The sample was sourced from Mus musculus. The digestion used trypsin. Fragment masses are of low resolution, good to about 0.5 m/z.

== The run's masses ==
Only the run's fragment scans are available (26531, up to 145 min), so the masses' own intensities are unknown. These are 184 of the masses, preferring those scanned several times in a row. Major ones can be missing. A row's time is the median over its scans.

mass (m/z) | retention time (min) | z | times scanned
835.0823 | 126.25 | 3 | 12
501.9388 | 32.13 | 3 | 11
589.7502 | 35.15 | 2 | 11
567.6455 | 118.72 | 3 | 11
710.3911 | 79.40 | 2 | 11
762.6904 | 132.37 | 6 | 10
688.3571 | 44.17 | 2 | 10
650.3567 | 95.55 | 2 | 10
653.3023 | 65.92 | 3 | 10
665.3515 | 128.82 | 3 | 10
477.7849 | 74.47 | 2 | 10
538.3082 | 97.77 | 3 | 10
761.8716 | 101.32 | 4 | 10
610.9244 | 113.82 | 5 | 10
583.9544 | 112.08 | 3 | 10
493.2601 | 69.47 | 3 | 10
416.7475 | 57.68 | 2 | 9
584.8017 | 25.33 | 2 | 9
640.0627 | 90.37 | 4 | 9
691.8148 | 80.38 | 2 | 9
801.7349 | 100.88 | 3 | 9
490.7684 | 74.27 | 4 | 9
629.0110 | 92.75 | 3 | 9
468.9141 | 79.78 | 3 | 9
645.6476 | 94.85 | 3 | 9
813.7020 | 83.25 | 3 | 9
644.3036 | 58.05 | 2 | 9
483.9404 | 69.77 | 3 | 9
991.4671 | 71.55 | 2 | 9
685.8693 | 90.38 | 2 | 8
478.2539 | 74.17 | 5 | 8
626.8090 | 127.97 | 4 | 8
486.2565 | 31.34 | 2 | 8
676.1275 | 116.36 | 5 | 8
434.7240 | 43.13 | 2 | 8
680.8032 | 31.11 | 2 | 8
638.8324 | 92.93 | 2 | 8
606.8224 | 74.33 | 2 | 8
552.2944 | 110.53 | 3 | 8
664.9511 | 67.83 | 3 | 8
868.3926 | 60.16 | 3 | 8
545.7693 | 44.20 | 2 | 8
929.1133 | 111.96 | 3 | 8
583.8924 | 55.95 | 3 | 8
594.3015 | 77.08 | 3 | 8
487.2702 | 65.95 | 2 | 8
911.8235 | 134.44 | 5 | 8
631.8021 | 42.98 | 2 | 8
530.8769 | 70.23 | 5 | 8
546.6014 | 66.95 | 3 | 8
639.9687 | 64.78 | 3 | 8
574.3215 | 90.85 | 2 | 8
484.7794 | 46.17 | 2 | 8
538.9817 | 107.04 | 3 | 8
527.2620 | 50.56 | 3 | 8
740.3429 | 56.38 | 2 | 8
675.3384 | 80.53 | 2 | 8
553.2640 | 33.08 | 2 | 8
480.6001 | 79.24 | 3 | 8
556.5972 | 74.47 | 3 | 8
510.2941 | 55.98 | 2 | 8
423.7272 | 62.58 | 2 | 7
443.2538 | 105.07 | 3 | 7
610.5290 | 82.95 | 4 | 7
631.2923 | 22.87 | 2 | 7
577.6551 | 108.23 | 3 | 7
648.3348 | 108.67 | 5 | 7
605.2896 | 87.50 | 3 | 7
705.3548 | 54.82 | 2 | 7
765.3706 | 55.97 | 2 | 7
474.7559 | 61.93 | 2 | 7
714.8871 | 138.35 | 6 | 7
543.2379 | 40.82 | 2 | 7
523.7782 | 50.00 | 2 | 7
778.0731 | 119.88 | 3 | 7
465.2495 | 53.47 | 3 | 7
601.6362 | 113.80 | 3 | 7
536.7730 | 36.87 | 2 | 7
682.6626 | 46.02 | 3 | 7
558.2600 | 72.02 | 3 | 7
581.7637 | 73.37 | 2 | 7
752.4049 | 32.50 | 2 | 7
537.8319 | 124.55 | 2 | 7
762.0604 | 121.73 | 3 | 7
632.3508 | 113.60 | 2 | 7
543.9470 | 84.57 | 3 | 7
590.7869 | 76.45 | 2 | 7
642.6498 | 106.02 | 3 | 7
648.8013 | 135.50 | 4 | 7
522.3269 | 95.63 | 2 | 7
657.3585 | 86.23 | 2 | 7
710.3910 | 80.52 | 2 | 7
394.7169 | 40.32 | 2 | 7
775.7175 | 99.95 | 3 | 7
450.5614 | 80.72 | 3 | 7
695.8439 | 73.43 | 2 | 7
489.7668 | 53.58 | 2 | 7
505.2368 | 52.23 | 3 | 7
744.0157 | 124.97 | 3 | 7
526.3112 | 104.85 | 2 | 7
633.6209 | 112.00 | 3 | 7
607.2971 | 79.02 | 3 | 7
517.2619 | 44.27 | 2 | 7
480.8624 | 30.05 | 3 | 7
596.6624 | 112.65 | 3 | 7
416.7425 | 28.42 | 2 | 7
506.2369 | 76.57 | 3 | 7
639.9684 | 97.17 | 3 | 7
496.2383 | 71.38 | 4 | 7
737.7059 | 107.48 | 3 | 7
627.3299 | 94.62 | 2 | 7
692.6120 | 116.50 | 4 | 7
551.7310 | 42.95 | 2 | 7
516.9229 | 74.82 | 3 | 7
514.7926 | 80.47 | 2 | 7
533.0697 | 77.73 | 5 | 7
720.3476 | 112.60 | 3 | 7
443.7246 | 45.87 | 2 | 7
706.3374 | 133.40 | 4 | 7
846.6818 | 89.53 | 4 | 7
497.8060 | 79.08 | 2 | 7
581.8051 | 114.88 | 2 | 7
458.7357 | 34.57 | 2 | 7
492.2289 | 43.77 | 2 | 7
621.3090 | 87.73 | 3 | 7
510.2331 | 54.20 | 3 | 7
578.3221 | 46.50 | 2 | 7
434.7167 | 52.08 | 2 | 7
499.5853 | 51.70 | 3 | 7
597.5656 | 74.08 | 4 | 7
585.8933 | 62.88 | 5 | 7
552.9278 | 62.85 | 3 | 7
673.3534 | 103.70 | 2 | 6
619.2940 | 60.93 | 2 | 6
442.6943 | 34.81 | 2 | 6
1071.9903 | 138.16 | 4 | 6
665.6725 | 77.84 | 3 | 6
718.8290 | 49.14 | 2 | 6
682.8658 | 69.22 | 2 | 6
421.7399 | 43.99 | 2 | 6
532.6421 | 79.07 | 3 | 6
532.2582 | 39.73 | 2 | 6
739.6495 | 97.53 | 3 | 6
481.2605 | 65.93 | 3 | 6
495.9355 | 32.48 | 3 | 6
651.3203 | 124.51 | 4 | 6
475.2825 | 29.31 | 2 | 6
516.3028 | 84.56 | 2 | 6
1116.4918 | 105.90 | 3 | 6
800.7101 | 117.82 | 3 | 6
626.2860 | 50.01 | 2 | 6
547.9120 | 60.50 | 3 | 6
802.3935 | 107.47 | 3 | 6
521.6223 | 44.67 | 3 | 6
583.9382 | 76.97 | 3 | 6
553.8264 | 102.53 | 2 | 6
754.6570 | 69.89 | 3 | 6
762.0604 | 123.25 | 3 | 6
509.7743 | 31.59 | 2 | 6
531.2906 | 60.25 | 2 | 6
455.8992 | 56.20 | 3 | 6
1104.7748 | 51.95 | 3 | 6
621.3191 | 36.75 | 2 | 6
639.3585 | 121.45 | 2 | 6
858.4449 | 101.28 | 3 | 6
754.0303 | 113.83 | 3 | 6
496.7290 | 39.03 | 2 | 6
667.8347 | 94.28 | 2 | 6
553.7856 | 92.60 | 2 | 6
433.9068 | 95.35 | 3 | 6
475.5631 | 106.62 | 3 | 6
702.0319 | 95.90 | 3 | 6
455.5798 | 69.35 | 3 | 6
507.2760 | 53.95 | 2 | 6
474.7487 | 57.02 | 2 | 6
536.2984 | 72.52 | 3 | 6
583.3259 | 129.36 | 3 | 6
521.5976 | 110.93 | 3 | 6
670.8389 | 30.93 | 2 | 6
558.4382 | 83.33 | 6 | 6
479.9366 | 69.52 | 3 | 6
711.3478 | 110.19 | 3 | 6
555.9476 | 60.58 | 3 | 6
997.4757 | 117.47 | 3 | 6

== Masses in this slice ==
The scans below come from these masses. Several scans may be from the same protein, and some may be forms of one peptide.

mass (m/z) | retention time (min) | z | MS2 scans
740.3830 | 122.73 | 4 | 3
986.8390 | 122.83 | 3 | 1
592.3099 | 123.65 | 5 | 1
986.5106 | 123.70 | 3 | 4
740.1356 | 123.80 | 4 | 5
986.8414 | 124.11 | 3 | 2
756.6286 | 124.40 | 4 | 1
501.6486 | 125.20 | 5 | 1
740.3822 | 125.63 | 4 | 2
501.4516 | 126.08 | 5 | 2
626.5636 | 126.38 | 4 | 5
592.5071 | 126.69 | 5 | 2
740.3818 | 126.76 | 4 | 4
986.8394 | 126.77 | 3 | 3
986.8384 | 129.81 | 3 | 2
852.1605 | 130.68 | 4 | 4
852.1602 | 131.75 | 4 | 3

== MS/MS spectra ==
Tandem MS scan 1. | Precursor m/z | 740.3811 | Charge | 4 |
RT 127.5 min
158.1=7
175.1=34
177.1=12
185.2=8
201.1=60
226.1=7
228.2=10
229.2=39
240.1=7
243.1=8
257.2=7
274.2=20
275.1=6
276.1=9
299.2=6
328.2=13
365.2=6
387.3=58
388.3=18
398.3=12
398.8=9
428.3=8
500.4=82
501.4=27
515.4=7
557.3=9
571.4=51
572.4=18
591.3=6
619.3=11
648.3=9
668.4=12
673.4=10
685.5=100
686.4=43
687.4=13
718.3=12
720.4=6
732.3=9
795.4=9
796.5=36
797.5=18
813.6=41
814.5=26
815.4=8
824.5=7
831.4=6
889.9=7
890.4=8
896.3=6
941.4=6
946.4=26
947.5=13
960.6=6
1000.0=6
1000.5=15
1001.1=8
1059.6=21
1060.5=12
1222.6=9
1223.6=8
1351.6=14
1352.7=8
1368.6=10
Plausible peptides:
#1 N[Deamidated]LVKTNC[Carbamidomethyl]DLYEKLGEYGFQNAILVR | secure
Fragment assignments: y1 +R = 175.1; y2 +V = 274.2; y3 +L = 387.3; y4 +I = 500.4; y5 +A = 571.4; y6 +N = 685.5; y7 +Q = 813.6; y8 +F = 960.6; b2 +N[Deamidated]L = 229.2; b3 +V = 328.2; b5 +KT = 557.3; b7 +NC[Carbamidomethyl] = 831.4; b8 +D = 946.4; b9 +L = 1059.6; b10 +Y = 1222.6; b11 +E = 1351.6; b15++ = 889.9; b16+++ +Y = 648.3; b17++ +G = 1000.0; y1-NH3 = 158.1; y2-NH3 = 257.2; y6-NH3 = 668.4; y16-H2O++ = 941.4; a2 = 201.1; a4 = 428.3; y3 iso1 = 388.3; y4 iso1 = 501.4; y5 iso1 = 572.4; y6 iso1 = 686.4; y7 iso1 = 814.5; b8 iso1 = 947.5; b9 iso1 = 1060.5; b10 iso1 = 1223.6; b11 iso1 = 1352.7

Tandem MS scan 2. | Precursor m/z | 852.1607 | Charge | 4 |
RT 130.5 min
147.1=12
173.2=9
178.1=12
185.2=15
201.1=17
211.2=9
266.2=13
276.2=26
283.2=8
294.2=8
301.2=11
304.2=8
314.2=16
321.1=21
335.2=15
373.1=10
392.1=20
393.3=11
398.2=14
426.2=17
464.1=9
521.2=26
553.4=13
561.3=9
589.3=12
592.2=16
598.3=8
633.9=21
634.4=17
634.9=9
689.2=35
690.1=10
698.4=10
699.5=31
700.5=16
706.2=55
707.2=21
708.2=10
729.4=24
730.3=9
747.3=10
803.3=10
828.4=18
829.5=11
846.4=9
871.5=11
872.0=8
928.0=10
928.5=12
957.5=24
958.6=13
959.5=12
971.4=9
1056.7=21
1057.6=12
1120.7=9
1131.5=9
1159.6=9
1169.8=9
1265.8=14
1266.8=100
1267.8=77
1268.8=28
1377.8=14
Plausible peptides:
#1 C[Carbamidomethyl]C[Carbamidomethyl]AEANPPAC[Carbamidomethyl]YGTVLAEFQPLVEEPKN[Deamidated]LVK | probable
Fragment assignments: y1 +K = 147.1; y6 = 699.5; y7 +E = 828.4; y8 +E = 957.5; y9 +V = 1056.7; y10 +L = 1169.8; y11 +P = 1266.8; y11++ = 633.9; y15++ = 871.5; y16++ +L = 928.0; b2 +C[Carbamidomethyl]C[Carbamidomethyl] = 321.1; b3 +A = 392.1; b4 +E = 521.2; b5 +A = 592.2; b6 +N = 706.2; b7 +P = 803.3; b9 +PA = 971.4; b10 +C[Carbamidomethyl] = 1131.5; y12-NH3 = 1377.8; b6-NH3 = 689.2; b6-NH3 iso1 = 690.1; y6 iso1 = 700.5; b6 iso1 = 707.2; y7 iso1 = 829.5; y8 iso1 = 958.6; y9 iso1 = 1057.6; y11 iso1 = 1267.8

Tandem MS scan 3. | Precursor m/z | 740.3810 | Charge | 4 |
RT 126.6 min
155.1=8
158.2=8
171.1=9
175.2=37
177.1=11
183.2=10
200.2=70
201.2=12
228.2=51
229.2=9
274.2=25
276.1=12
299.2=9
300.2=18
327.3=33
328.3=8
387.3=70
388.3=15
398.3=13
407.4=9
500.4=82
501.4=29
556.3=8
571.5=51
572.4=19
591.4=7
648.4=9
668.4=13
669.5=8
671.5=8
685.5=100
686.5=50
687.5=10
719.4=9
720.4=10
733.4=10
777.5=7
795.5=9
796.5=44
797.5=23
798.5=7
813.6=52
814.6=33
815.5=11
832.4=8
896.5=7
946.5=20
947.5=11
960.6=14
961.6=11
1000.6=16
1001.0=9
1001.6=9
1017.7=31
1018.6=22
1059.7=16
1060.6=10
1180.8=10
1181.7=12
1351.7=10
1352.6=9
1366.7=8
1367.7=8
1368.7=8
Same precursor as scan 1. A modification may sit on another residue here, which would move the fragments between the two sites. The peaks in common include scan 1's y1, y2, y3, y4, y5, y6, y7 and y8.
Plausible peptides:
#1 NLVKTN[Deamidated]C[Carbamidomethyl]DLYEKLGEYGFQNAILVR | probable
Fragment assignments: y1 +R = 175.2; y2 +V = 274.2; y3 +L = 387.3; y4 +I = 500.4; y5 +A = 571.5; y6 +N = 685.5; y7 +Q = 813.6; y8 +F = 960.6; y9 +G = 1017.7; y10 +Y = 1180.8; y12 +GE = 1366.7; b2 +NL = 228.2; b3 +V = 327.3; b5 +KT = 556.3; b6 +N[Deamidated] = 671.5; b8 +C[Carbamidomethyl]D = 946.5; b9 +L = 1059.7; b11 +YE = 1351.7; y1-NH3 = 158.2; y6-NH3 = 668.4; a2 = 200.2; a3 = 299.2; y7++ or b7-H2O++ = 407.4; y14-H2O++ or y7-H2O = 795.5; y3 iso1 = 388.3; y4 iso1 = 501.4; y5 iso1 = 572.4; y6 iso1 = 686.5; y7 iso1 = 814.6; b8 iso1 = 947.5; y8 iso1 = 961.6; y9 iso1 = 1018.6; b9 iso1 = 1060.6; b11 iso1 = 1352.6; y12 iso1 = 1367.7

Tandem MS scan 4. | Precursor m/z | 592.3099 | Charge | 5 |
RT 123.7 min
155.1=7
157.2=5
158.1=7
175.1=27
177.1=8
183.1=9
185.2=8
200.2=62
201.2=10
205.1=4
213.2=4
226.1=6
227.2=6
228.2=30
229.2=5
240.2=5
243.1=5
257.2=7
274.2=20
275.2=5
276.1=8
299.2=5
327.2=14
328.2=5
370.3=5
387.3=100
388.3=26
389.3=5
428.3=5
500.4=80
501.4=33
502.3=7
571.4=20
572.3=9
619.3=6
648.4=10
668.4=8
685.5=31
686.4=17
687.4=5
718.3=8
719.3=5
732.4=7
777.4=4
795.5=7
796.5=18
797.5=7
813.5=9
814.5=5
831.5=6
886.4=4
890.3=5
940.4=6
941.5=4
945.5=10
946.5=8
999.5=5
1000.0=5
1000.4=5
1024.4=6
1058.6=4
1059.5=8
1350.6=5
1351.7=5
Relative to scan 3, the neutral mass is about 0.98 Da lighter. Recurring here: that scan's b3, y1, y2, y3, y4, y5, y6 and y7.
Plausible peptides:
#1 NLVKTNC[Carbamidomethyl]DLYEKLGEYGFQNAILVR | secure
Fragment assignments: y1 +R = 175.1; y2 +V = 274.2; y3 +L = 387.3; y4 +I = 500.4; y5 +A = 571.4; y6 +N = 685.5; y7 +Q = 813.5; b2 +NL = 228.2; b3 +V = 327.2; b8 = 945.5; b9 +L = 1058.6; b11 +YE = 1350.6; y1-H2O = 157.2; y1-NH3 = 158.1; y2-NH3 = 257.2; y3-NH3 = 370.3; y6-NH3 = 668.4; a2 = 200.2; a3 = 299.2; b13++ or y7-NH3 = 796.5; y3 iso1 = 388.3; y4 iso1 = 501.4; y5 iso1 = 572.3; y6 iso1 = 686.4; y7 iso1 = 814.5; b11 iso1 = 1351.7

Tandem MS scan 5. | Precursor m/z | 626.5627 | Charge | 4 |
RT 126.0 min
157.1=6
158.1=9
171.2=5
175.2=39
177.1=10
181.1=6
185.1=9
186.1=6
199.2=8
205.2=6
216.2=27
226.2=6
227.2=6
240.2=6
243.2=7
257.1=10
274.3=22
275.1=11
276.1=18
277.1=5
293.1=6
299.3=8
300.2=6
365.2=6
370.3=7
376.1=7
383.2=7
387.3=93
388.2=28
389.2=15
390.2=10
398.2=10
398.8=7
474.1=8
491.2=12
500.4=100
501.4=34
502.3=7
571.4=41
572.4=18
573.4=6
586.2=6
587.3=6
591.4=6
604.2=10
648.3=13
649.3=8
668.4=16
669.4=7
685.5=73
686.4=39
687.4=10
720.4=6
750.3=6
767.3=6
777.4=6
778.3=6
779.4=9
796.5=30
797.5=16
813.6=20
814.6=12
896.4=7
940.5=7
Against scan 4, the neutral mass is about 454.29 Da lighter. The peaks in common include that scan's y1, y2, y3, y4, y5, y6 and y7. Moved by the same mass: that scan's b8 to 491.2 (b4 here), b9 to 604.2 (b5 here), b11 to 896.4 (b7 here).
Plausible peptides:
#1 TNC[Carbamidomethyl]DLYEKLGEYGFQNAILVR | secure
Fragment assignments: y1 +R = 175.2; y2 +V = 274.3; y3 +L = 387.3; y4 +I = 500.4; y5 +A = 571.4; y6 +N = 685.5; y7 +Q = 813.6; b2 +TN = 216.2; b3 +C[Carbamidomethyl] = 376.1; b4 +D = 491.2; b5 +L = 604.2; b6 +Y = 767.3; b7 +E = 896.4; y1-H2O = 157.1; y1-NH3 = 158.1; y2-NH3 = 257.1; y3-NH3 = 370.3; y6-NH3 = 668.4; y7-NH3 = 796.5; b4-NH3 = 474.1; b5-H2O = 586.2; b5-NH3 = 587.3; b6-NH3 = 750.3; y3 iso1 = 388.2; y4 iso1 = 501.4; y5 iso1 = 572.4; y6-NH3 iso1 = 669.4; y6 iso1 = 686.4; y7-NH3 iso1 = 797.5; y7 iso1 = 814.6

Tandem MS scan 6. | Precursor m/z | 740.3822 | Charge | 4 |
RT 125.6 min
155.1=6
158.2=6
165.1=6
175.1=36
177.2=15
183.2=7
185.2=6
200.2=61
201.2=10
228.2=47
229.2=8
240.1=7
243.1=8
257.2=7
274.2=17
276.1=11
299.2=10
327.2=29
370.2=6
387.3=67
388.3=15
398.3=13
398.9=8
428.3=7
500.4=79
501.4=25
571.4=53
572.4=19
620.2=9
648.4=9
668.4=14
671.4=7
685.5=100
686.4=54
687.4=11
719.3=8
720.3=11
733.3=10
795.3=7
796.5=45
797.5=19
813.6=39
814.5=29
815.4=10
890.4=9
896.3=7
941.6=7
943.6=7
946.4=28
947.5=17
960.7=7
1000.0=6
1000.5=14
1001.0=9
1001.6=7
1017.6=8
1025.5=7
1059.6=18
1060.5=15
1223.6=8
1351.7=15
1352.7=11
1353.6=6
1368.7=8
Same precursor as scan 1, but 2 min earlier. A modification may sit on another residue here, which would move the fragments between the two sites. Shared peaks include that scan's y1, y2, y3, y4, y5, y6, y7 and y8.
Plausible peptides:
#1 NLVKTN[Deamidated]C[Carbamidomethyl]DLYEKLGEYGFQNAILVR | probable
#2 N[Deamidated]LVKTNC[Carbamidomethyl]DLYEKLGEYGFQNAILVR | outside chance
Fragment assignments (first sequence): y1 +R = 175.1; y2 +V = 274.2; y3 +L = 387.3; y4 +I = 500.4; y5 +A = 571.4; y6 +N = 685.5; y7 +Q = 813.6; y8 +F = 960.7; y9 +G = 1017.6; b2 +NL = 228.2; b3 +V = 327.2; b6 +KTN[Deamidated] = 671.4; b8 +C[Carbamidomethyl]D = 946.4; b9 +L = 1059.6; b11 +YE = 1351.7; b16+++ = 648.4; b17++ +G = 1000.0; y1-NH3 = 158.2; y2-NH3 = 257.2; y3-NH3 = 370.2; y6-NH3 = 668.4; y8-NH3 = 943.6; y16-H2O++ = 941.6; a2 = 200.2; a3 = 299.2; y3 iso1 = 388.3; y4 iso1 = 501.4; y5 iso1 = 572.4; y6 iso1 = 686.4; b8 iso1 = 947.5; b9 iso1 = 1060.5; b11 iso1 = 1352.7

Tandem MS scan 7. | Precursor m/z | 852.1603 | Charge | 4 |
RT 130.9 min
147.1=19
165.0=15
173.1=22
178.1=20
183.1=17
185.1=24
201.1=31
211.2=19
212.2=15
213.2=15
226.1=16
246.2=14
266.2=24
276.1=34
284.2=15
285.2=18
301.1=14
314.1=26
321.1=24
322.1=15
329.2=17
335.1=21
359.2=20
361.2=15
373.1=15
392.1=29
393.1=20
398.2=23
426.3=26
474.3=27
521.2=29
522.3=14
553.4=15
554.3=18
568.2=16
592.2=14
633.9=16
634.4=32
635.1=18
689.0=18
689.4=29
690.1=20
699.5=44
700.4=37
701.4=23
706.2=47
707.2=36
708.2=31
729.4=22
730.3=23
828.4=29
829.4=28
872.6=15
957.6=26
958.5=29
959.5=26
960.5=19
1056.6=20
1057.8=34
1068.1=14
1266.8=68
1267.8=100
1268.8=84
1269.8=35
The same precursor as scan 2 and at about the same time. Recurring here: scan 2's b6, y1, y6, y7, y8, y9, y11 and y11++.
Plausible peptides:
#1 C[Carbamidomethyl]C[Carbamidomethyl]AEANPPAC[Carbamidomethyl]YGTVLAEFQPLVEEPKN[Deamidated]LVK | probable
Fragment assignments: y1 +K = 147.1; y2 +V = 246.2; y3 +L = 359.2; y4 +N[Deamidated] = 474.3; y6 +PK = 699.5; y7 +E = 828.4; y8 +E = 957.6; y9 +V = 1056.6; y11 +PL = 1266.8; y11++ = 633.9; b2 +C[Carbamidomethyl]C[Carbamidomethyl] = 321.1; b3 +A = 392.1; b4 +E = 521.2; b5 +A = 592.2; b6 +N = 706.2

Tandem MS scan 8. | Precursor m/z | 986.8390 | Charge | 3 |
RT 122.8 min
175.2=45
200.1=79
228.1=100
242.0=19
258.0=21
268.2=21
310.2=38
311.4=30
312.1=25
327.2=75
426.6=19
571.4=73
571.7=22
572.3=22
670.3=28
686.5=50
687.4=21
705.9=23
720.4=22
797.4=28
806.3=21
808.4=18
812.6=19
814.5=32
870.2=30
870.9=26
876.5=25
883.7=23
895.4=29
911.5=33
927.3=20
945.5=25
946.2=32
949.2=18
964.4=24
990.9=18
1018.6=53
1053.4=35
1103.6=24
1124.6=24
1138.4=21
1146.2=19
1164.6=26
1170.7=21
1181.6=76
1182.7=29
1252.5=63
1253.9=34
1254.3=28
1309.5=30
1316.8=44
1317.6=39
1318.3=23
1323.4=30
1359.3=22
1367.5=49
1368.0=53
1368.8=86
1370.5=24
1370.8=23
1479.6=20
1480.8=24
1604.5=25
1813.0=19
The same neutral mass as scan 3, in a different charge state, but 4 min earlier. A modification may sit on another residue here, which would move the fragments between the two sites. Shared peaks include that scan's b2, b3, y1 and y5.
Plausible peptides:
#1 NLVKTNC[Carbamidomethyl]DLYEKLGEYGFQN[Deamidated]AILVR | probable
Fragment assignments: y1 +R = 175.2; y5 = 571.4; y6 +N[Deamidated] = 686.5; y7 +Q = 814.5; y9 +GF = 1018.6; y10 +Y = 1181.6; y13 +LGE = 1480.8; y21++ = 1252.5; y22++ +K = 1316.8; y23+++ +V = 911.5; b2 +NL = 228.1; b3 +V = 327.2; b6 +KTN = 670.3; b8 +C[Carbamidomethyl]D = 945.5; y7-NH3 = 797.4; y10-NH3 = 1164.6; b3-NH3 = 310.2; a2 = 200.1; y6 iso1 = 687.4; y10 iso1 = 1182.7

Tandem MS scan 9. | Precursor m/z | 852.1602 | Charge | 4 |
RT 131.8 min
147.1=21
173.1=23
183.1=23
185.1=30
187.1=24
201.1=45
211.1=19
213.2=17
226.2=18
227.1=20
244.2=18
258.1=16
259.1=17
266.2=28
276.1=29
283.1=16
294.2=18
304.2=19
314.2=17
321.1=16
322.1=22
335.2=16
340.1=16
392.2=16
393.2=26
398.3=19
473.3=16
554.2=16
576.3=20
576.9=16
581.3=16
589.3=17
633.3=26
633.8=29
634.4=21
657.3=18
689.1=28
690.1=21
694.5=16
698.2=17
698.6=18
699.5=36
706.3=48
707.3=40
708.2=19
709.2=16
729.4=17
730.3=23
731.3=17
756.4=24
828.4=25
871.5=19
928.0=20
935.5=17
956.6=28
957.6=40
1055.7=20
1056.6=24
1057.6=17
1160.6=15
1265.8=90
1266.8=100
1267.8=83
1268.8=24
Same precursor as scan 7. The peaks in common include that scan's b3, b6, y1, y6, y7, y8, y9 and y11.
Plausible peptides:
#1 C[Carbamidomethyl]C[Carbamidomethyl]AEANPPAC[Carbamidomethyl]YGTVLAEFQPLVEEPKN[Deamidated]LVK | uncertain
#2 C[Carbamidomethyl]C[Carbamidomethyl]AEANPPAC[Carbamidomethyl]YGTVLAEFQ[Deamidated]PLVEEPKNLVK | outside chance
Fragment assignments (first sequence): y1 +K = 147.1; y6 = 699.5; y7 +E = 828.4; y8 +E = 957.6; y9 +V = 1056.6; y11 +PL = 1266.8; y15++ = 871.5; y16++ +L = 928.0; b2 +C[Carbamidomethyl]C[Carbamidomethyl] = 321.1; b3 +A = 392.2; b6 +EAN = 706.3; y9 iso1 = 1057.6; y11 iso1 = 1267.8

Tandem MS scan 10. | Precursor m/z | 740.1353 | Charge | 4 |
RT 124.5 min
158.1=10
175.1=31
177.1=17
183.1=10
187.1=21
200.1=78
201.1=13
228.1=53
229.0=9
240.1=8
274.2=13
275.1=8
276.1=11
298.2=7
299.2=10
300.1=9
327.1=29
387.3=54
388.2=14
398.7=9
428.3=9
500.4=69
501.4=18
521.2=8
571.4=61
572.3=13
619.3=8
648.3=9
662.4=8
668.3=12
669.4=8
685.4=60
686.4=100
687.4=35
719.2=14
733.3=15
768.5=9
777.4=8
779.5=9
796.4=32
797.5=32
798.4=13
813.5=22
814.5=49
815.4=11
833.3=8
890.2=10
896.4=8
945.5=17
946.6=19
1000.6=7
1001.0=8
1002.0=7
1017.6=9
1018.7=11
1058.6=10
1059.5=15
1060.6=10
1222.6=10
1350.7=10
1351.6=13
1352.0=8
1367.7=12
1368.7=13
The same neutral mass as scan 4, at another charge. Shared peaks include scan 4's b11, y1, y2, y3, y4, y5, y6 and y7.
Plausible peptides:
#1 NLVKTNC[Carbamidomethyl]DLYEKLGEYGFQNAILVR | secure
Fragment assignments: y1 +R = 175.1; y2 +V = 274.2; y3 +L = 387.3; y4 +I = 500.4; y5 +A = 571.4; y6 +N = 685.4; y7 +Q = 813.5; y9 +GF = 1017.6; b2 +NL = 228.1; b3 +V = 327.1; b8 = 945.5; b9 +L = 1058.6; b11 +YE = 1350.7; y1-NH3 = 158.1; y6-NH3 = 668.3; y9-NH3 = 1000.6; a2 = 200.1; a3 = 299.2; y3 iso1 = 388.2; y4 iso1 = 501.4; y5 iso1 = 572.3

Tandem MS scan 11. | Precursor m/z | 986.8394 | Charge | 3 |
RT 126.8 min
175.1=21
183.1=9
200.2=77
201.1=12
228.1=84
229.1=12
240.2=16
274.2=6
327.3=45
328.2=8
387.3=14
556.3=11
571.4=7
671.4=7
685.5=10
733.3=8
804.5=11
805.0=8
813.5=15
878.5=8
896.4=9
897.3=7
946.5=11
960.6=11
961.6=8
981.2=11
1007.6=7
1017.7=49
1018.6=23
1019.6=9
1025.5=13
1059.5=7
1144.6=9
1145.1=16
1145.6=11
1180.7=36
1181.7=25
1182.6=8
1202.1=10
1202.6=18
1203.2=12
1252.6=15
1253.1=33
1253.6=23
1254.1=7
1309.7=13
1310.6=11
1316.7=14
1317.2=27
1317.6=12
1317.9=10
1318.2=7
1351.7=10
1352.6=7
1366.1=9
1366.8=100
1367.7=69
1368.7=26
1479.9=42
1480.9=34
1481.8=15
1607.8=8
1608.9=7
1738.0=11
The same neutral mass as scan 1, in a different charge state. A modification may sit on another residue here, which would move the fragments between the two sites. The peaks in common include scan 1's b11, y1, y2, y3, y5, y6, y7 and y8.
Plausible peptides:
#1 NLVKTN[Deamidated]C[Carbamidomethyl]DLYEKLGEYGFQNAILVR | secure
Fragment assignments: y1 +R = 175.1; y2 +V = 274.2; y3 +L = 387.3; y5 +AI = 571.4; y6 +N = 685.5; y7 +Q = 813.5; y8 +F = 960.6; y9 +G = 1017.7; y10 +Y = 1180.7; y11 +E = 1309.7; y12 +G = 1366.8; y13 +L = 1479.9; y14 +K = 1607.8; y14++ = 804.5; y19++ = 1145.1; y20++ +N[Deamidated] = 1202.1; y21++ +T = 1252.6; y22++ +K = 1316.7; y22+++ = 878.5; y23++ +V = 1366.1; b2 +NL = 228.1; b3 +V = 327.3; b5 +KT = 556.3; b6 +N[Deamidated] = 671.4; b8 +C[Carbamidomethyl]D = 946.5; b9 +L = 1059.5; b11 +YE = 1351.7; a2 = 200.2; p-H2O+++ = 981.2; y8 iso1 = 961.6; y9 iso1 = 1018.6; y10 iso1 = 1181.7; y11 iso1 = 1310.6; b11 iso1 = 1352.6; y12 iso1 = 1367.7; y13 iso1 = 1480.9; y14 iso1 = 1608.9

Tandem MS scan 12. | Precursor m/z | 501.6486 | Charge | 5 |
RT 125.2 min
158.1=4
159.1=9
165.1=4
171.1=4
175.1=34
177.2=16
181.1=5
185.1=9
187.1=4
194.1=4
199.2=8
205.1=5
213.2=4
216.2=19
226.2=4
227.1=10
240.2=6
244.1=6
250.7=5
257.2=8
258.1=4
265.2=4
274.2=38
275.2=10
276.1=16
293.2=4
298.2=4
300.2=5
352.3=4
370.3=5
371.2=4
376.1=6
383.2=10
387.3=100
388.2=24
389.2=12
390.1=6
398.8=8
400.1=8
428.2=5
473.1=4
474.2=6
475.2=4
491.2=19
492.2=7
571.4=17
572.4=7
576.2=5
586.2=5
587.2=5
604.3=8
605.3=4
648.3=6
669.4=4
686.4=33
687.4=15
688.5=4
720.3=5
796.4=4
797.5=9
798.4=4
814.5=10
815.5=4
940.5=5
Relative to scan 5, this peptide measures about 0.98 Da heavier. The peaks in common include that scan's b2, b3, b4, b5, y1, y2, y3 and y5.
Plausible peptides:
#1 TNC[Carbamidomethyl]DLYEKLGEYGFQN[Deamidated]AILVR | probable
Fragment assignments: y1 +R = 175.1; y2 +V = 274.2; y3 +L = 387.3; y3++ = 194.1; y4++ +I = 250.7; y5 +A = 571.4; y6 +N[Deamidated] = 686.4; y7 +Q = 814.5; b2 +TN = 216.2; b3 +C[Carbamidomethyl] = 376.1; b4 +D = 491.2; b5 +L = 604.3; y1-NH3 = 158.1; y2-NH3 = 257.2; y3-NH3 = 370.3; y6-NH3 = 669.4; y7-NH3 = 797.5; b2-NH3 = 199.2; b5-H2O = 586.2; b5-NH3 = 587.2; y3 iso1 = 388.2; b4 iso1 = 492.2; y5 iso1 = 572.4; b5 iso1 = 605.3; y6 iso1 = 687.4; y7-NH3 iso1 = 798.4; y7 iso1 = 815.5

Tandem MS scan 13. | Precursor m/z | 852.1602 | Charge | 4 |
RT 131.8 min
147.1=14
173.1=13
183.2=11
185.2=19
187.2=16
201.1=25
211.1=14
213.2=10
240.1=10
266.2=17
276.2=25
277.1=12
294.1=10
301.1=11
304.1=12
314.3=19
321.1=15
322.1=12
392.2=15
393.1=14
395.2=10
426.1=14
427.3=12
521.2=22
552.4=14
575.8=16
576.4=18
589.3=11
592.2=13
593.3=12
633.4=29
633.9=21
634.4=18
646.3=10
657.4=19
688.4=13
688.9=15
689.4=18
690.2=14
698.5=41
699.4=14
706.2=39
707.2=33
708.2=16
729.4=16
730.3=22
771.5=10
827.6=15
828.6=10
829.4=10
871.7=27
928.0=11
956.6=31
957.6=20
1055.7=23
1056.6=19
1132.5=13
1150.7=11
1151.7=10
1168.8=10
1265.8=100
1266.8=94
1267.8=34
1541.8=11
Same precursor as scan 7. A modification may sit on another residue here, which would move the fragments between the two sites. Shared peaks include scan 7's b2, b3, b4, b5, b6, y1 and y11++.
Plausible peptides:
#1 C[Carbamidomethyl]C[Carbamidomethyl]AEANPPAC[Carbamidomethyl]YGTVLAEFQ[Deamidated]PLVEEPKNLVK | probable
Fragment assignments: y1 +K = 147.1; y6 = 698.5; y7 +E = 827.6; y8 +E = 956.6; y9 +V = 1055.7; y10 +L = 1168.8; y11 +P = 1265.8; y11++ = 633.4; y13 +FQ[Deamidated] = 1541.8; y13++ = 771.5; y15++ +AE = 871.7; y16++ +L = 928.0; b2 +C[Carbamidomethyl]C[Carbamidomethyl] = 321.1; b3 +A = 392.2; b4 +E = 521.2; b5 +A = 592.2; b6 +N = 706.2; y6 iso1 = 699.4; y7 iso1 = 828.6; y8 iso1 = 957.6; y11 iso1 = 1266.8

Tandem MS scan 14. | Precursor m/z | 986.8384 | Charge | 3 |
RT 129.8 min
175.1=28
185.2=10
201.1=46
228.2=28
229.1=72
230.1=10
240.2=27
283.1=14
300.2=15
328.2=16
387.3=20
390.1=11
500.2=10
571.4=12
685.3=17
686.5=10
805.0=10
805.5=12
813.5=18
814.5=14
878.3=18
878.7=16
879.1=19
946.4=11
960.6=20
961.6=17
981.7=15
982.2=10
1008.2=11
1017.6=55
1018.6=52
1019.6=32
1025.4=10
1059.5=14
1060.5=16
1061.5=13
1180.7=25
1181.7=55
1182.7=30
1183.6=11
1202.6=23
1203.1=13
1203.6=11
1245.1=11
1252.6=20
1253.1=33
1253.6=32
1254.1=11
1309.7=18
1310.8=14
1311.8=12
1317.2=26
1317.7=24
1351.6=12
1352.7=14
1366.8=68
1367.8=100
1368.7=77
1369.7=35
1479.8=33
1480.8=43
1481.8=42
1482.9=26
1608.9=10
Same neutral mass as scan 3, in a different charge state, but 3 min later. A modification may sit on another residue here, which would move the fragments between the two sites. Shared peaks include scan 3's y1, y3, y5, y6, y8, y9, y10 and y12.
Plausible peptides:
#1 N[Deamidated]LVKTNC[Carbamidomethyl]DLYEKLGEYGFQNAILVR | favoured
#2 NLVKTN[Deamidated]C[Carbamidomethyl]DLYEKLGEYGFQNAILVR | outside chance
Fragment assignments (first sequence): y1 +R = 175.1; y3 +LV = 387.3; y5 +AI = 571.4; y6 +N = 685.3; y8 +FQ = 960.6; y9 +G = 1017.6; y10 +Y = 1180.7; y11 +E = 1309.7; y12 +G = 1366.8; y21++ = 1252.6; b2 +N[Deamidated]L = 229.1; b3 +V = 328.2; b8 = 946.4; b9 +L = 1059.5; b11 +YE = 1351.6; a2 = 201.1; a3 = 300.2; y7 or b7-H2O = 813.5; b12 or y13 = 1479.8; y11 iso1 = 1310.8

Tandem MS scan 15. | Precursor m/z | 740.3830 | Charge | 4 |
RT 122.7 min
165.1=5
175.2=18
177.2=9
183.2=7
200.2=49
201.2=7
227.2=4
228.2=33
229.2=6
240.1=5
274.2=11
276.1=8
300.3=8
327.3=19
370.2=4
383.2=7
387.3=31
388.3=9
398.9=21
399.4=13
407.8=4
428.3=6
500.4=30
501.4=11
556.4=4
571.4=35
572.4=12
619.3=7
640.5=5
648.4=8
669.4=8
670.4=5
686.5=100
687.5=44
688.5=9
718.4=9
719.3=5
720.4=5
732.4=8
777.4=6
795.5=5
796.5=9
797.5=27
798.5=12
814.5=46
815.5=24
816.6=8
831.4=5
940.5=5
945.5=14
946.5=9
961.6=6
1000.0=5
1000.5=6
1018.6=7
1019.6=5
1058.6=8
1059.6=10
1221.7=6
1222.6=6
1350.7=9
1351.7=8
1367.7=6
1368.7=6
The same precursor as scan 6, but 3 min earlier. A modification may sit on another residue here, which would move the fragments between the two sites. Shared peaks include scan 6's b2, b3, y1, y2, y3, y4 and y5.
Plausible peptides:
#1 NLVKTNC[Carbamidomethyl]DLYEKLGEYGFQN[Deamidated]AILVR | secure
Fragment assignments: y1 +R = 175.2; y2 +V = 274.2; y3 +L = 387.3; y4 +I = 500.4; y5 +A = 571.4; y6 +N[Deamidated] = 686.5; y7 +Q = 814.5; y7++ = 407.8; y8 +F = 961.6; y9 +G = 1018.6; y12 +GEY = 1367.7; b2 +NL = 228.2; b3 +V = 327.3; b5 +KT = 556.4; b8 +NC[Carbamidomethyl]D = 945.5; b9 +L = 1058.6; b10 +Y = 1221.7; b11 +E = 1350.7; y3-NH3 = 370.2; y6-NH3 = 669.4; y7-NH3 = 797.5; y9-H2O = 1000.5; a2 = 200.2; y3 iso1 = 388.3; y4 iso1 = 501.4; y5 iso1 = 572.4; y6 iso1 = 687.5; y7-NH3 iso1 = 798.5; y7 iso1 = 815.5; b8 iso1 = 946.5; y9 iso1 = 1019.6; b11 iso1 = 1351.7; y12 iso1 = 1368.7

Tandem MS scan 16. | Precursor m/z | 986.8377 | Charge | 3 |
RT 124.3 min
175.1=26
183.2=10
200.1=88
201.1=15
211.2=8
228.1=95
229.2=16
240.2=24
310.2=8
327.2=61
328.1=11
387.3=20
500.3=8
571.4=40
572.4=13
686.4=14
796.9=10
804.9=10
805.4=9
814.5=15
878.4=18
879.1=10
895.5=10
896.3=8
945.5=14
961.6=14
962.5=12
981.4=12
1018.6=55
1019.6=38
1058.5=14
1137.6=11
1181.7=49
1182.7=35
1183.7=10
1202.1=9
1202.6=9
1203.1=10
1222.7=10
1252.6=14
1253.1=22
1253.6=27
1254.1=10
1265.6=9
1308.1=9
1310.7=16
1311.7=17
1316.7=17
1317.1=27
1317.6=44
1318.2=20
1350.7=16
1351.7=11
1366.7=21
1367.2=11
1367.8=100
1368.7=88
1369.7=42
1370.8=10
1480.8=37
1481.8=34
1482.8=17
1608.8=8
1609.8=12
The same neutral mass as scan 3, at another charge, but 2 min earlier. A modification may sit on another residue here, which would move the fragments between the two sites. Shared peaks include that scan's b2, b3, y1, y3, y4 and y5.
Plausible peptides:
#1 NLVKTNC[Carbamidomethyl]DLYEKLGEYGFQN[Deamidated]AILVR | probable
Fragment assignments: y1 +R = 175.1; y3 +LV = 387.3; y4 +I = 500.3; y5 +A = 571.4; y6 +N[Deamidated] = 686.4; y7 +Q = 814.5; y8 +F = 961.6; y9 +G = 1018.6; y10 +Y = 1181.7; y11 +E = 1310.7; y12 +G = 1367.8; y13 +L = 1480.8; y14 +K = 1608.8; y14++ = 804.9; y20++ = 1202.6; y21++ +T = 1253.1; y22++ +K = 1317.1; y22+++ = 878.4; b2 +NL = 228.1; b3 +V = 327.2; b8 = 945.5; b9 +L = 1058.5; b11 +YE = 1350.7; b2-NH3 = 211.2; b3-NH3 = 310.2; a2 = 200.1; y5 iso1 = 572.4; y9 iso1 = 1019.6; y10 iso1 = 1182.7; b11 iso1 = 1351.7; y12 iso1 = 1368.7; y13 iso1 = 1481.8

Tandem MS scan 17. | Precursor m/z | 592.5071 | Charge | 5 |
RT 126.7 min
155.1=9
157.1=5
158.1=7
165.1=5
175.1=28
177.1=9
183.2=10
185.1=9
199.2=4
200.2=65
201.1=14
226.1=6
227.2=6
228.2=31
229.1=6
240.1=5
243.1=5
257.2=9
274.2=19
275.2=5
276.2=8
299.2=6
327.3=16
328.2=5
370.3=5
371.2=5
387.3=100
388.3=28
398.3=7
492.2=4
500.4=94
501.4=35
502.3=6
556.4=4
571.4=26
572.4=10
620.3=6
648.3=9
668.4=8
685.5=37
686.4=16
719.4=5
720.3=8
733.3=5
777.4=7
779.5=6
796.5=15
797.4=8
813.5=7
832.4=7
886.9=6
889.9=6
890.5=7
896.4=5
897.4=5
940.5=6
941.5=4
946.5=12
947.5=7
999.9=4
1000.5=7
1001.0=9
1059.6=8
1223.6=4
Same neutral mass as scan 6, in a different charge state. The peaks in common include scan 6's b17++, y1, y2, y3, y4, y5, y6 and y7.
Plausible peptides:
#1 NLVKTN[Deamidated]C[Carbamidomethyl]DLYEKLGEYGFQNAILVR | favoured
#2 N[Deamidated]LVKTNC[Carbamidomethyl]DLYEKLGEYGFQNAILVR | outside chance
Fragment assignments (first sequence): y1 +R = 175.1; y2 +V = 274.2; y3 +L = 387.3; y4 +I = 500.4; y5 +A = 571.4; y6 +N = 685.5; y7 +Q = 813.5; b2 +NL = 228.2; b3 +V = 327.3; b5 +KT = 556.4; b8 +N[Deamidated]C[Carbamidomethyl]D = 946.5; b9 +L = 1059.6; b15++ = 889.9; b16+++ +Y = 648.3; b17++ +G = 999.9; y1-H2O = 157.1; y1-NH3 = 158.1; y2-NH3 = 257.2; y3-NH3 = 370.3; y6-NH3 = 668.4; y7-NH3 = 796.5; a2 = 200.2; a3 = 299.2; y3 iso1 = 388.3; y4 iso1 = 501.4; y5 iso1 = 572.4; y6 iso1 = 686.4; y7-NH3 iso1 = 797.4; b8 iso1 = 947.5

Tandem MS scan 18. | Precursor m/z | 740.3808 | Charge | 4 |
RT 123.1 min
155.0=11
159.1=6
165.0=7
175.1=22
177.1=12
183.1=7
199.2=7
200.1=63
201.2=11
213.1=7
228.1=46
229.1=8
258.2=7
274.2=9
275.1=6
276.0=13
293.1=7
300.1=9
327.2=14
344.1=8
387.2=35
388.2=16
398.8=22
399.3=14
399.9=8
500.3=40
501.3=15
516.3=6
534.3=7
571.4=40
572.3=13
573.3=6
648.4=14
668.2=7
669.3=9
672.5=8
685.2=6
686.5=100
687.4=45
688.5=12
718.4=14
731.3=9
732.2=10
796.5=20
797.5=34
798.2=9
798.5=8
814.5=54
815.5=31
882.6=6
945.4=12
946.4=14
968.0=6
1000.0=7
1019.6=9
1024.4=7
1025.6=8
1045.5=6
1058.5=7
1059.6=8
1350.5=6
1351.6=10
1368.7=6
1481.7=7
Same precursor as scan 3, but 4 min earlier. A modification may sit on another residue here, which would move the fragments between the two sites. Shared peaks include that scan's b2, b3, y1, y2, y3, y4 and y5.
Plausible peptides:
#1 NLVKTNC[Carbamidomethyl]DLYEKLGEYGFQN[Deamidated]AILVR | probable
Fragment assignments: y1 +R = 175.1; y2 +V = 274.2; y3 +L = 387.2; y4 +I = 500.3; y5 +A = 571.4; y6 +N[Deamidated] = 686.5; y7 +Q = 814.5; b2 +NL = 228.1; b3 +V = 327.2; b8 = 945.4; b9 +L = 1058.5; b11 +YE = 1350.5; b17++ = 1000.0; y6-NH3 = 669.3; y7-NH3 = 797.5; a2 = 200.1; b12-NH3++ or b12-H2O++ = 731.3; b13++ or y7-H2O = 796.5; y4 iso1 = 501.3; y5 iso1 = 572.3; y6 iso1 = 687.4; y7 iso1 = 815.5

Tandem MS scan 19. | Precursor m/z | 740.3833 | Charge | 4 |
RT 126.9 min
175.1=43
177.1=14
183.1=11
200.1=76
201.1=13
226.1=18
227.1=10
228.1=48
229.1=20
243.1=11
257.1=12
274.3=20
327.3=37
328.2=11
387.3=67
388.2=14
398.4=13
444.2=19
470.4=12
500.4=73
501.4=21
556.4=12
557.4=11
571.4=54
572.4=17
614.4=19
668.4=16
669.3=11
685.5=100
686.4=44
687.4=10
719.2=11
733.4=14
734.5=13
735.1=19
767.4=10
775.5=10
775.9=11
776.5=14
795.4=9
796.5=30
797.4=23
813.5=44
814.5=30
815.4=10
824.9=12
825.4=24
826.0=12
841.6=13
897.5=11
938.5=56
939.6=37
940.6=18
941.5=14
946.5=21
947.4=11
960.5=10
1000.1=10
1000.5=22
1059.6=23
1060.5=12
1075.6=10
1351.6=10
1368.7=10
The same precursor as scan 15, but 4 min later. A modification may sit on another residue here, which would move the fragments between the two sites. Recurring here: that scan's y1, y2, y3, y4 and y5.
Plausible peptides:
#1 N[Deamidated]LVKTNC[Carbamidomethyl]DLYEKLGEYGFQNAILVR | uncertain
#2 NLVKTN[Deamidated]C[Carbamidomethyl]DLYEKLGEYGFQNAILVR | outside chance
Fragment assignments (first sequence): y1 +R = 175.1; y2 +V = 274.3; y3 +L = 387.3; y4 +I = 500.4; y5 +A = 571.4; y6 +N = 685.5; y7 +Q = 813.5; y8 +F = 960.5; b8 = 946.5; b9 +L = 1059.6; b11 +YE = 1351.6; b14++ +KLG = 825.4; b17++ +EYG = 1000.1; y7-NH3 = 796.5; y3 iso1 = 388.2; y4 iso1 = 501.4; y5 iso1 = 572.4; y6 iso1 = 686.4; b8 iso1 = 947.4; b9 iso1 = 1060.5

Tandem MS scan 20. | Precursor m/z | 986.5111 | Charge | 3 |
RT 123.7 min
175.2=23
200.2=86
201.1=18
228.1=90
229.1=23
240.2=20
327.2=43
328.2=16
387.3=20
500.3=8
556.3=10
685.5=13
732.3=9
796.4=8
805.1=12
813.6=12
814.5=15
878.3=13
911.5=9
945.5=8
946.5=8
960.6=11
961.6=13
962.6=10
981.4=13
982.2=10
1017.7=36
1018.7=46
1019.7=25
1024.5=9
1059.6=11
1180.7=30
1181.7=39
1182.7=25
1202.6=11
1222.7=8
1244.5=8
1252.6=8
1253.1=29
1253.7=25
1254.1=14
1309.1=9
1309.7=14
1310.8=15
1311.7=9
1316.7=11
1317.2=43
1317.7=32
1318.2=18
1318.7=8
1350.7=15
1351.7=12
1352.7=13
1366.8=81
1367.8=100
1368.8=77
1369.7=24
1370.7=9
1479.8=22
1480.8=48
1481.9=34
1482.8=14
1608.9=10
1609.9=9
The same neutral mass as scan 10, at another charge. Recurring here: that scan's b8, b11, y1, y3, y4, y6, y7 and y9.
Plausible peptides:
#1 NLVKTNC[Carbamidomethyl]DLYEKLGEYGFQNAILVR | secure
Fragment assignments: y1 +R = 175.2; y3 +LV = 387.3; y4 +I = 500.3; y6 +NA = 685.5; y7 +Q = 813.6; y8 +F = 960.6; y9 +G = 1017.7; y10 +Y = 1180.7; y11 +E = 1309.7; y12 +G = 1366.8; y13 +L = 1479.8; b2 +NL = 228.1; b3 +V = 327.2; b5 +KT = 556.3; b8 +NC[Carbamidomethyl]D = 945.5; b11 +LYE = 1350.7; a2 = 200.2; b11 iso1 = 1351.7

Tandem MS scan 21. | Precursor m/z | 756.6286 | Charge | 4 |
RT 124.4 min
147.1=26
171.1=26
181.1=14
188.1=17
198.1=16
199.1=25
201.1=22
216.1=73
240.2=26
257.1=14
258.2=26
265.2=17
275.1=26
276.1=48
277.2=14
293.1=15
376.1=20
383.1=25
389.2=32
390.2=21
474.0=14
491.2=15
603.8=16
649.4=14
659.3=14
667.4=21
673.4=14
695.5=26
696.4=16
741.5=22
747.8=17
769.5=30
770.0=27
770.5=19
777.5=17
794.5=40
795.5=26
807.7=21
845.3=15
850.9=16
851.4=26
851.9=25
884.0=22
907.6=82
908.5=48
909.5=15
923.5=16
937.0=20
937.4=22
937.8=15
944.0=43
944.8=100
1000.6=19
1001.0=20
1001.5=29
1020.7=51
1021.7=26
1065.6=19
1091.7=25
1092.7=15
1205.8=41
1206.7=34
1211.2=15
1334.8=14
Against scan 5, this peptide measures about 520.26 Da heavier. Recurring here: scan 5's b2, b3 and b4. Moved by the same mass: that scan's y1 to 695.5 (y5 here), y2 to 794.5 (y6 here), y3 to 907.6 (y7 here), y4 to 1020.7 (y8 here), y5 to 1091.7 (y9 here).
Plausible peptides:
#1 TNC[Carbamidomethyl]DLYEKLGEYGFQNAILVRYTQK | secure
Fragment assignments: y1 +K = 147.1; y2 +Q = 275.1; y5 +RYT = 695.5; y6 +V = 794.5; y7 +L = 907.6; y8 +I = 1020.7; y9 +A = 1091.7; y10 +N = 1205.8; y13++ +GFQ = 769.5; y14++ +Y = 851.4; y16++ +GE = 944.0; y17++ +L = 1001.0; y20+++ +YEK = 807.7; y23+++ +C[Carbamidomethyl]DL = 937.0; b2 +TN = 216.1; b3 +C[Carbamidomethyl] = 376.1; b4 +D = 491.2; y2-NH3 = 258.2; y6-NH3 = 777.5; b2-H2O = 198.1; b2-NH3 = 199.1; a2 = 188.1; y11++ or y17+++ = 667.4; y6 iso1 = 795.5; y7 iso1 = 908.5; y8 iso1 = 1021.7; y9 iso1 = 1092.7; y10 iso1 = 1206.7

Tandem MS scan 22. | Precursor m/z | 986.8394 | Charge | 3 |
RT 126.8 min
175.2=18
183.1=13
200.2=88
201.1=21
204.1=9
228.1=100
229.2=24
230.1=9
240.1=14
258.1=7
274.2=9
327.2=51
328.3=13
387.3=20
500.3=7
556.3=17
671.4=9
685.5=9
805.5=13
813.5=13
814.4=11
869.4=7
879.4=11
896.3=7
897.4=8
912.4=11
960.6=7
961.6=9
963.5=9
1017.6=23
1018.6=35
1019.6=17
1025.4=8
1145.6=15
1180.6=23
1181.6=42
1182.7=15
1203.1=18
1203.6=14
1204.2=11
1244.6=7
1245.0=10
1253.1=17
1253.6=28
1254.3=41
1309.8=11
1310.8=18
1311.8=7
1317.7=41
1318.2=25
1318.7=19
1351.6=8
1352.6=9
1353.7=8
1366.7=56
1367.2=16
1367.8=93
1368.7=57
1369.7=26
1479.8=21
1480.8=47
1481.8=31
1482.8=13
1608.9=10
The same precursor as scan 11 and at about the same time. Recurring here: scan 11's y3, y6, y7, y8, y9, y10, y11 and y12.
Plausible peptides:
#1 NLVKTN[Deamidated]C[Carbamidomethyl]DLYEKLGEYGFQNAILVR | favoured
Fragment assignments: y1 +R = 175.2; y2 +V = 274.2; y3 +L = 387.3; y4 +I = 500.3; y6 +NA = 685.5; y7 +Q = 813.5; y8 +F = 960.6; y9 +G = 1017.6; y10 +Y = 1180.6; y11 +E = 1309.8; y12 +G = 1366.7; y15++ +EKL = 869.4; b2 +NL = 228.1; b3 +V = 327.2; b5 +KT = 556.3; b6 +N[Deamidated] = 671.4; b11 = 1351.6; a2 = 200.2; y13 or b12 = 1479.8

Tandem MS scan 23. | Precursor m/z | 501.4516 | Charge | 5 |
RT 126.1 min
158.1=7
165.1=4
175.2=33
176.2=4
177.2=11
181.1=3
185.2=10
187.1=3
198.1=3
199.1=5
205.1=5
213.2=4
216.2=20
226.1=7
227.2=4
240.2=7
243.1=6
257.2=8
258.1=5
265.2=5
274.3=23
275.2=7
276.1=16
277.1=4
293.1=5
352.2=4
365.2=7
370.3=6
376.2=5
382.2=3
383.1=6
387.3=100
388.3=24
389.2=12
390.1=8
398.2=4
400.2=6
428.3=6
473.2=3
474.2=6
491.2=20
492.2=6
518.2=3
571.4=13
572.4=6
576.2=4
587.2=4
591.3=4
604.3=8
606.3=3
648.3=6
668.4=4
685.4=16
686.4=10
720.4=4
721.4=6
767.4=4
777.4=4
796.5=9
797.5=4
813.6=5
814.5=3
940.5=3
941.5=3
The same neutral mass as scan 5, in a different charge state and at about the same time. Shared peaks include that scan's b5, b6, y1, y2, y3, y5, y6 and y7.
Plausible peptides:
#1 TNC[Carbamidomethyl]DLYEKLGEYGFQNAILVR | secure
Fragment assignments: y1 +R = 175.2; y2 +V = 274.3; y3 +L = 387.3; y5 +AI = 571.4; y6 +N = 685.4; y7 +Q = 813.6; b2 +TN = 216.2; b3 +C[Carbamidomethyl] = 376.2; b4 +D = 491.2; b5 +L = 604.3; b6 +Y = 767.4; y1-NH3 = 158.1; y2-NH3 = 257.2; y3-NH3 = 370.3; y6-NH3 = 668.4; y7-NH3 = 796.5; b2-H2O = 198.1; b2-NH3 = 199.1; b4-H2O = 473.2; b4-NH3 = 474.2; y3 iso1 = 388.3; b4 iso1 = 492.2; y5 iso1 = 572.4; y7-NH3 iso1 = 797.5

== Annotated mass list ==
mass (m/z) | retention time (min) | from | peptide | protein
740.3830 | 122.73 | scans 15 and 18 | NLVKTNC[Carbamidomethyl]DLYEKLGEYGFQN[Deamidated]AILVR | Alb
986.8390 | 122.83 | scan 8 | NLVKTNC[Carbamidomethyl]DLYEKLGEYGFQN[Deamidated]AILVR | Alb
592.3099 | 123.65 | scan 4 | NLVKTNC[Carbamidomethyl]DLYEKLGEYGFQNAILVR | Alb
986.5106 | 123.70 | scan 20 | NLVKTNC[Carbamidomethyl]DLYEKLGEYGFQNAILVR | Alb
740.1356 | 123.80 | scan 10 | NLVKTNC[Carbamidomethyl]DLYEKLGEYGFQNAILVR | Alb
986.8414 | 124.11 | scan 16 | NLVKTNC[Carbamidomethyl]DLYEKLGEYGFQN[Deamidated]AILVR | Alb
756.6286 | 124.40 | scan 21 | TNC[Carbamidomethyl]DLYEKLGEYGFQNAILVRYTQK | Alb
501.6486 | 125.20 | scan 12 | TNC[Carbamidomethyl]DLYEKLGEYGFQN[Deamidated]AILVR | Alb
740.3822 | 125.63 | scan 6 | NLVKTN[Deamidated]C[Carbamidomethyl]DLYEKLGEYGFQNAILVR (site uncertain) | Alb
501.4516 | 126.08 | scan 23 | TNC[Carbamidomethyl]DLYEKLGEYGFQNAILVR | Alb
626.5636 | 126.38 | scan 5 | TNC[Carbamidomethyl]DLYEKLGEYGFQNAILVR | Alb
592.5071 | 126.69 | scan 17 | NLVKTN[Deamidated]C[Carbamidomethyl]DLYEKLGEYGFQNAILVR (site uncertain) | Alb
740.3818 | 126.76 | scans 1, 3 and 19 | N[Deamidated]LVKTNC[Carbamidomethyl]DLYEKLGEYGFQNAILVR | Alb
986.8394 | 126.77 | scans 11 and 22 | NLVKTN[Deamidated]C[Carbamidomethyl]DLYEKLGEYGFQNAILVR | Alb
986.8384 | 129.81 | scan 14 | N[Deamidated]LVKTNC[Carbamidomethyl]DLYEKLGEYGFQNAILVR (site uncertain) | Alb
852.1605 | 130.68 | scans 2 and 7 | C[Carbamidomethyl]C[Carbamidomethyl]AEANPPAC[Carbamidomethyl]YGTVLAEFQPLVEEPKN[Deamidated]LVK | Alb
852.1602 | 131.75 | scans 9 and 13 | C[Carbamidomethyl]C[Carbamidomethyl]AEANPPAC[Carbamidomethyl]YGTVLAEFQ[Deamidated]PLVEEPKNLVK | Alb

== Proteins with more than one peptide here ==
- Scans 1, 2, 3, 4, 5, 6, 7, 8, 10, 11, 12, 13, 14, 15, 16, 17, 18, 19, 20, 21 and 23: 4 peptides of Albumin (Alb, P07724). These scans cover residues 384-438 of its 608 residues. Scans 9 and 22 may belong here too.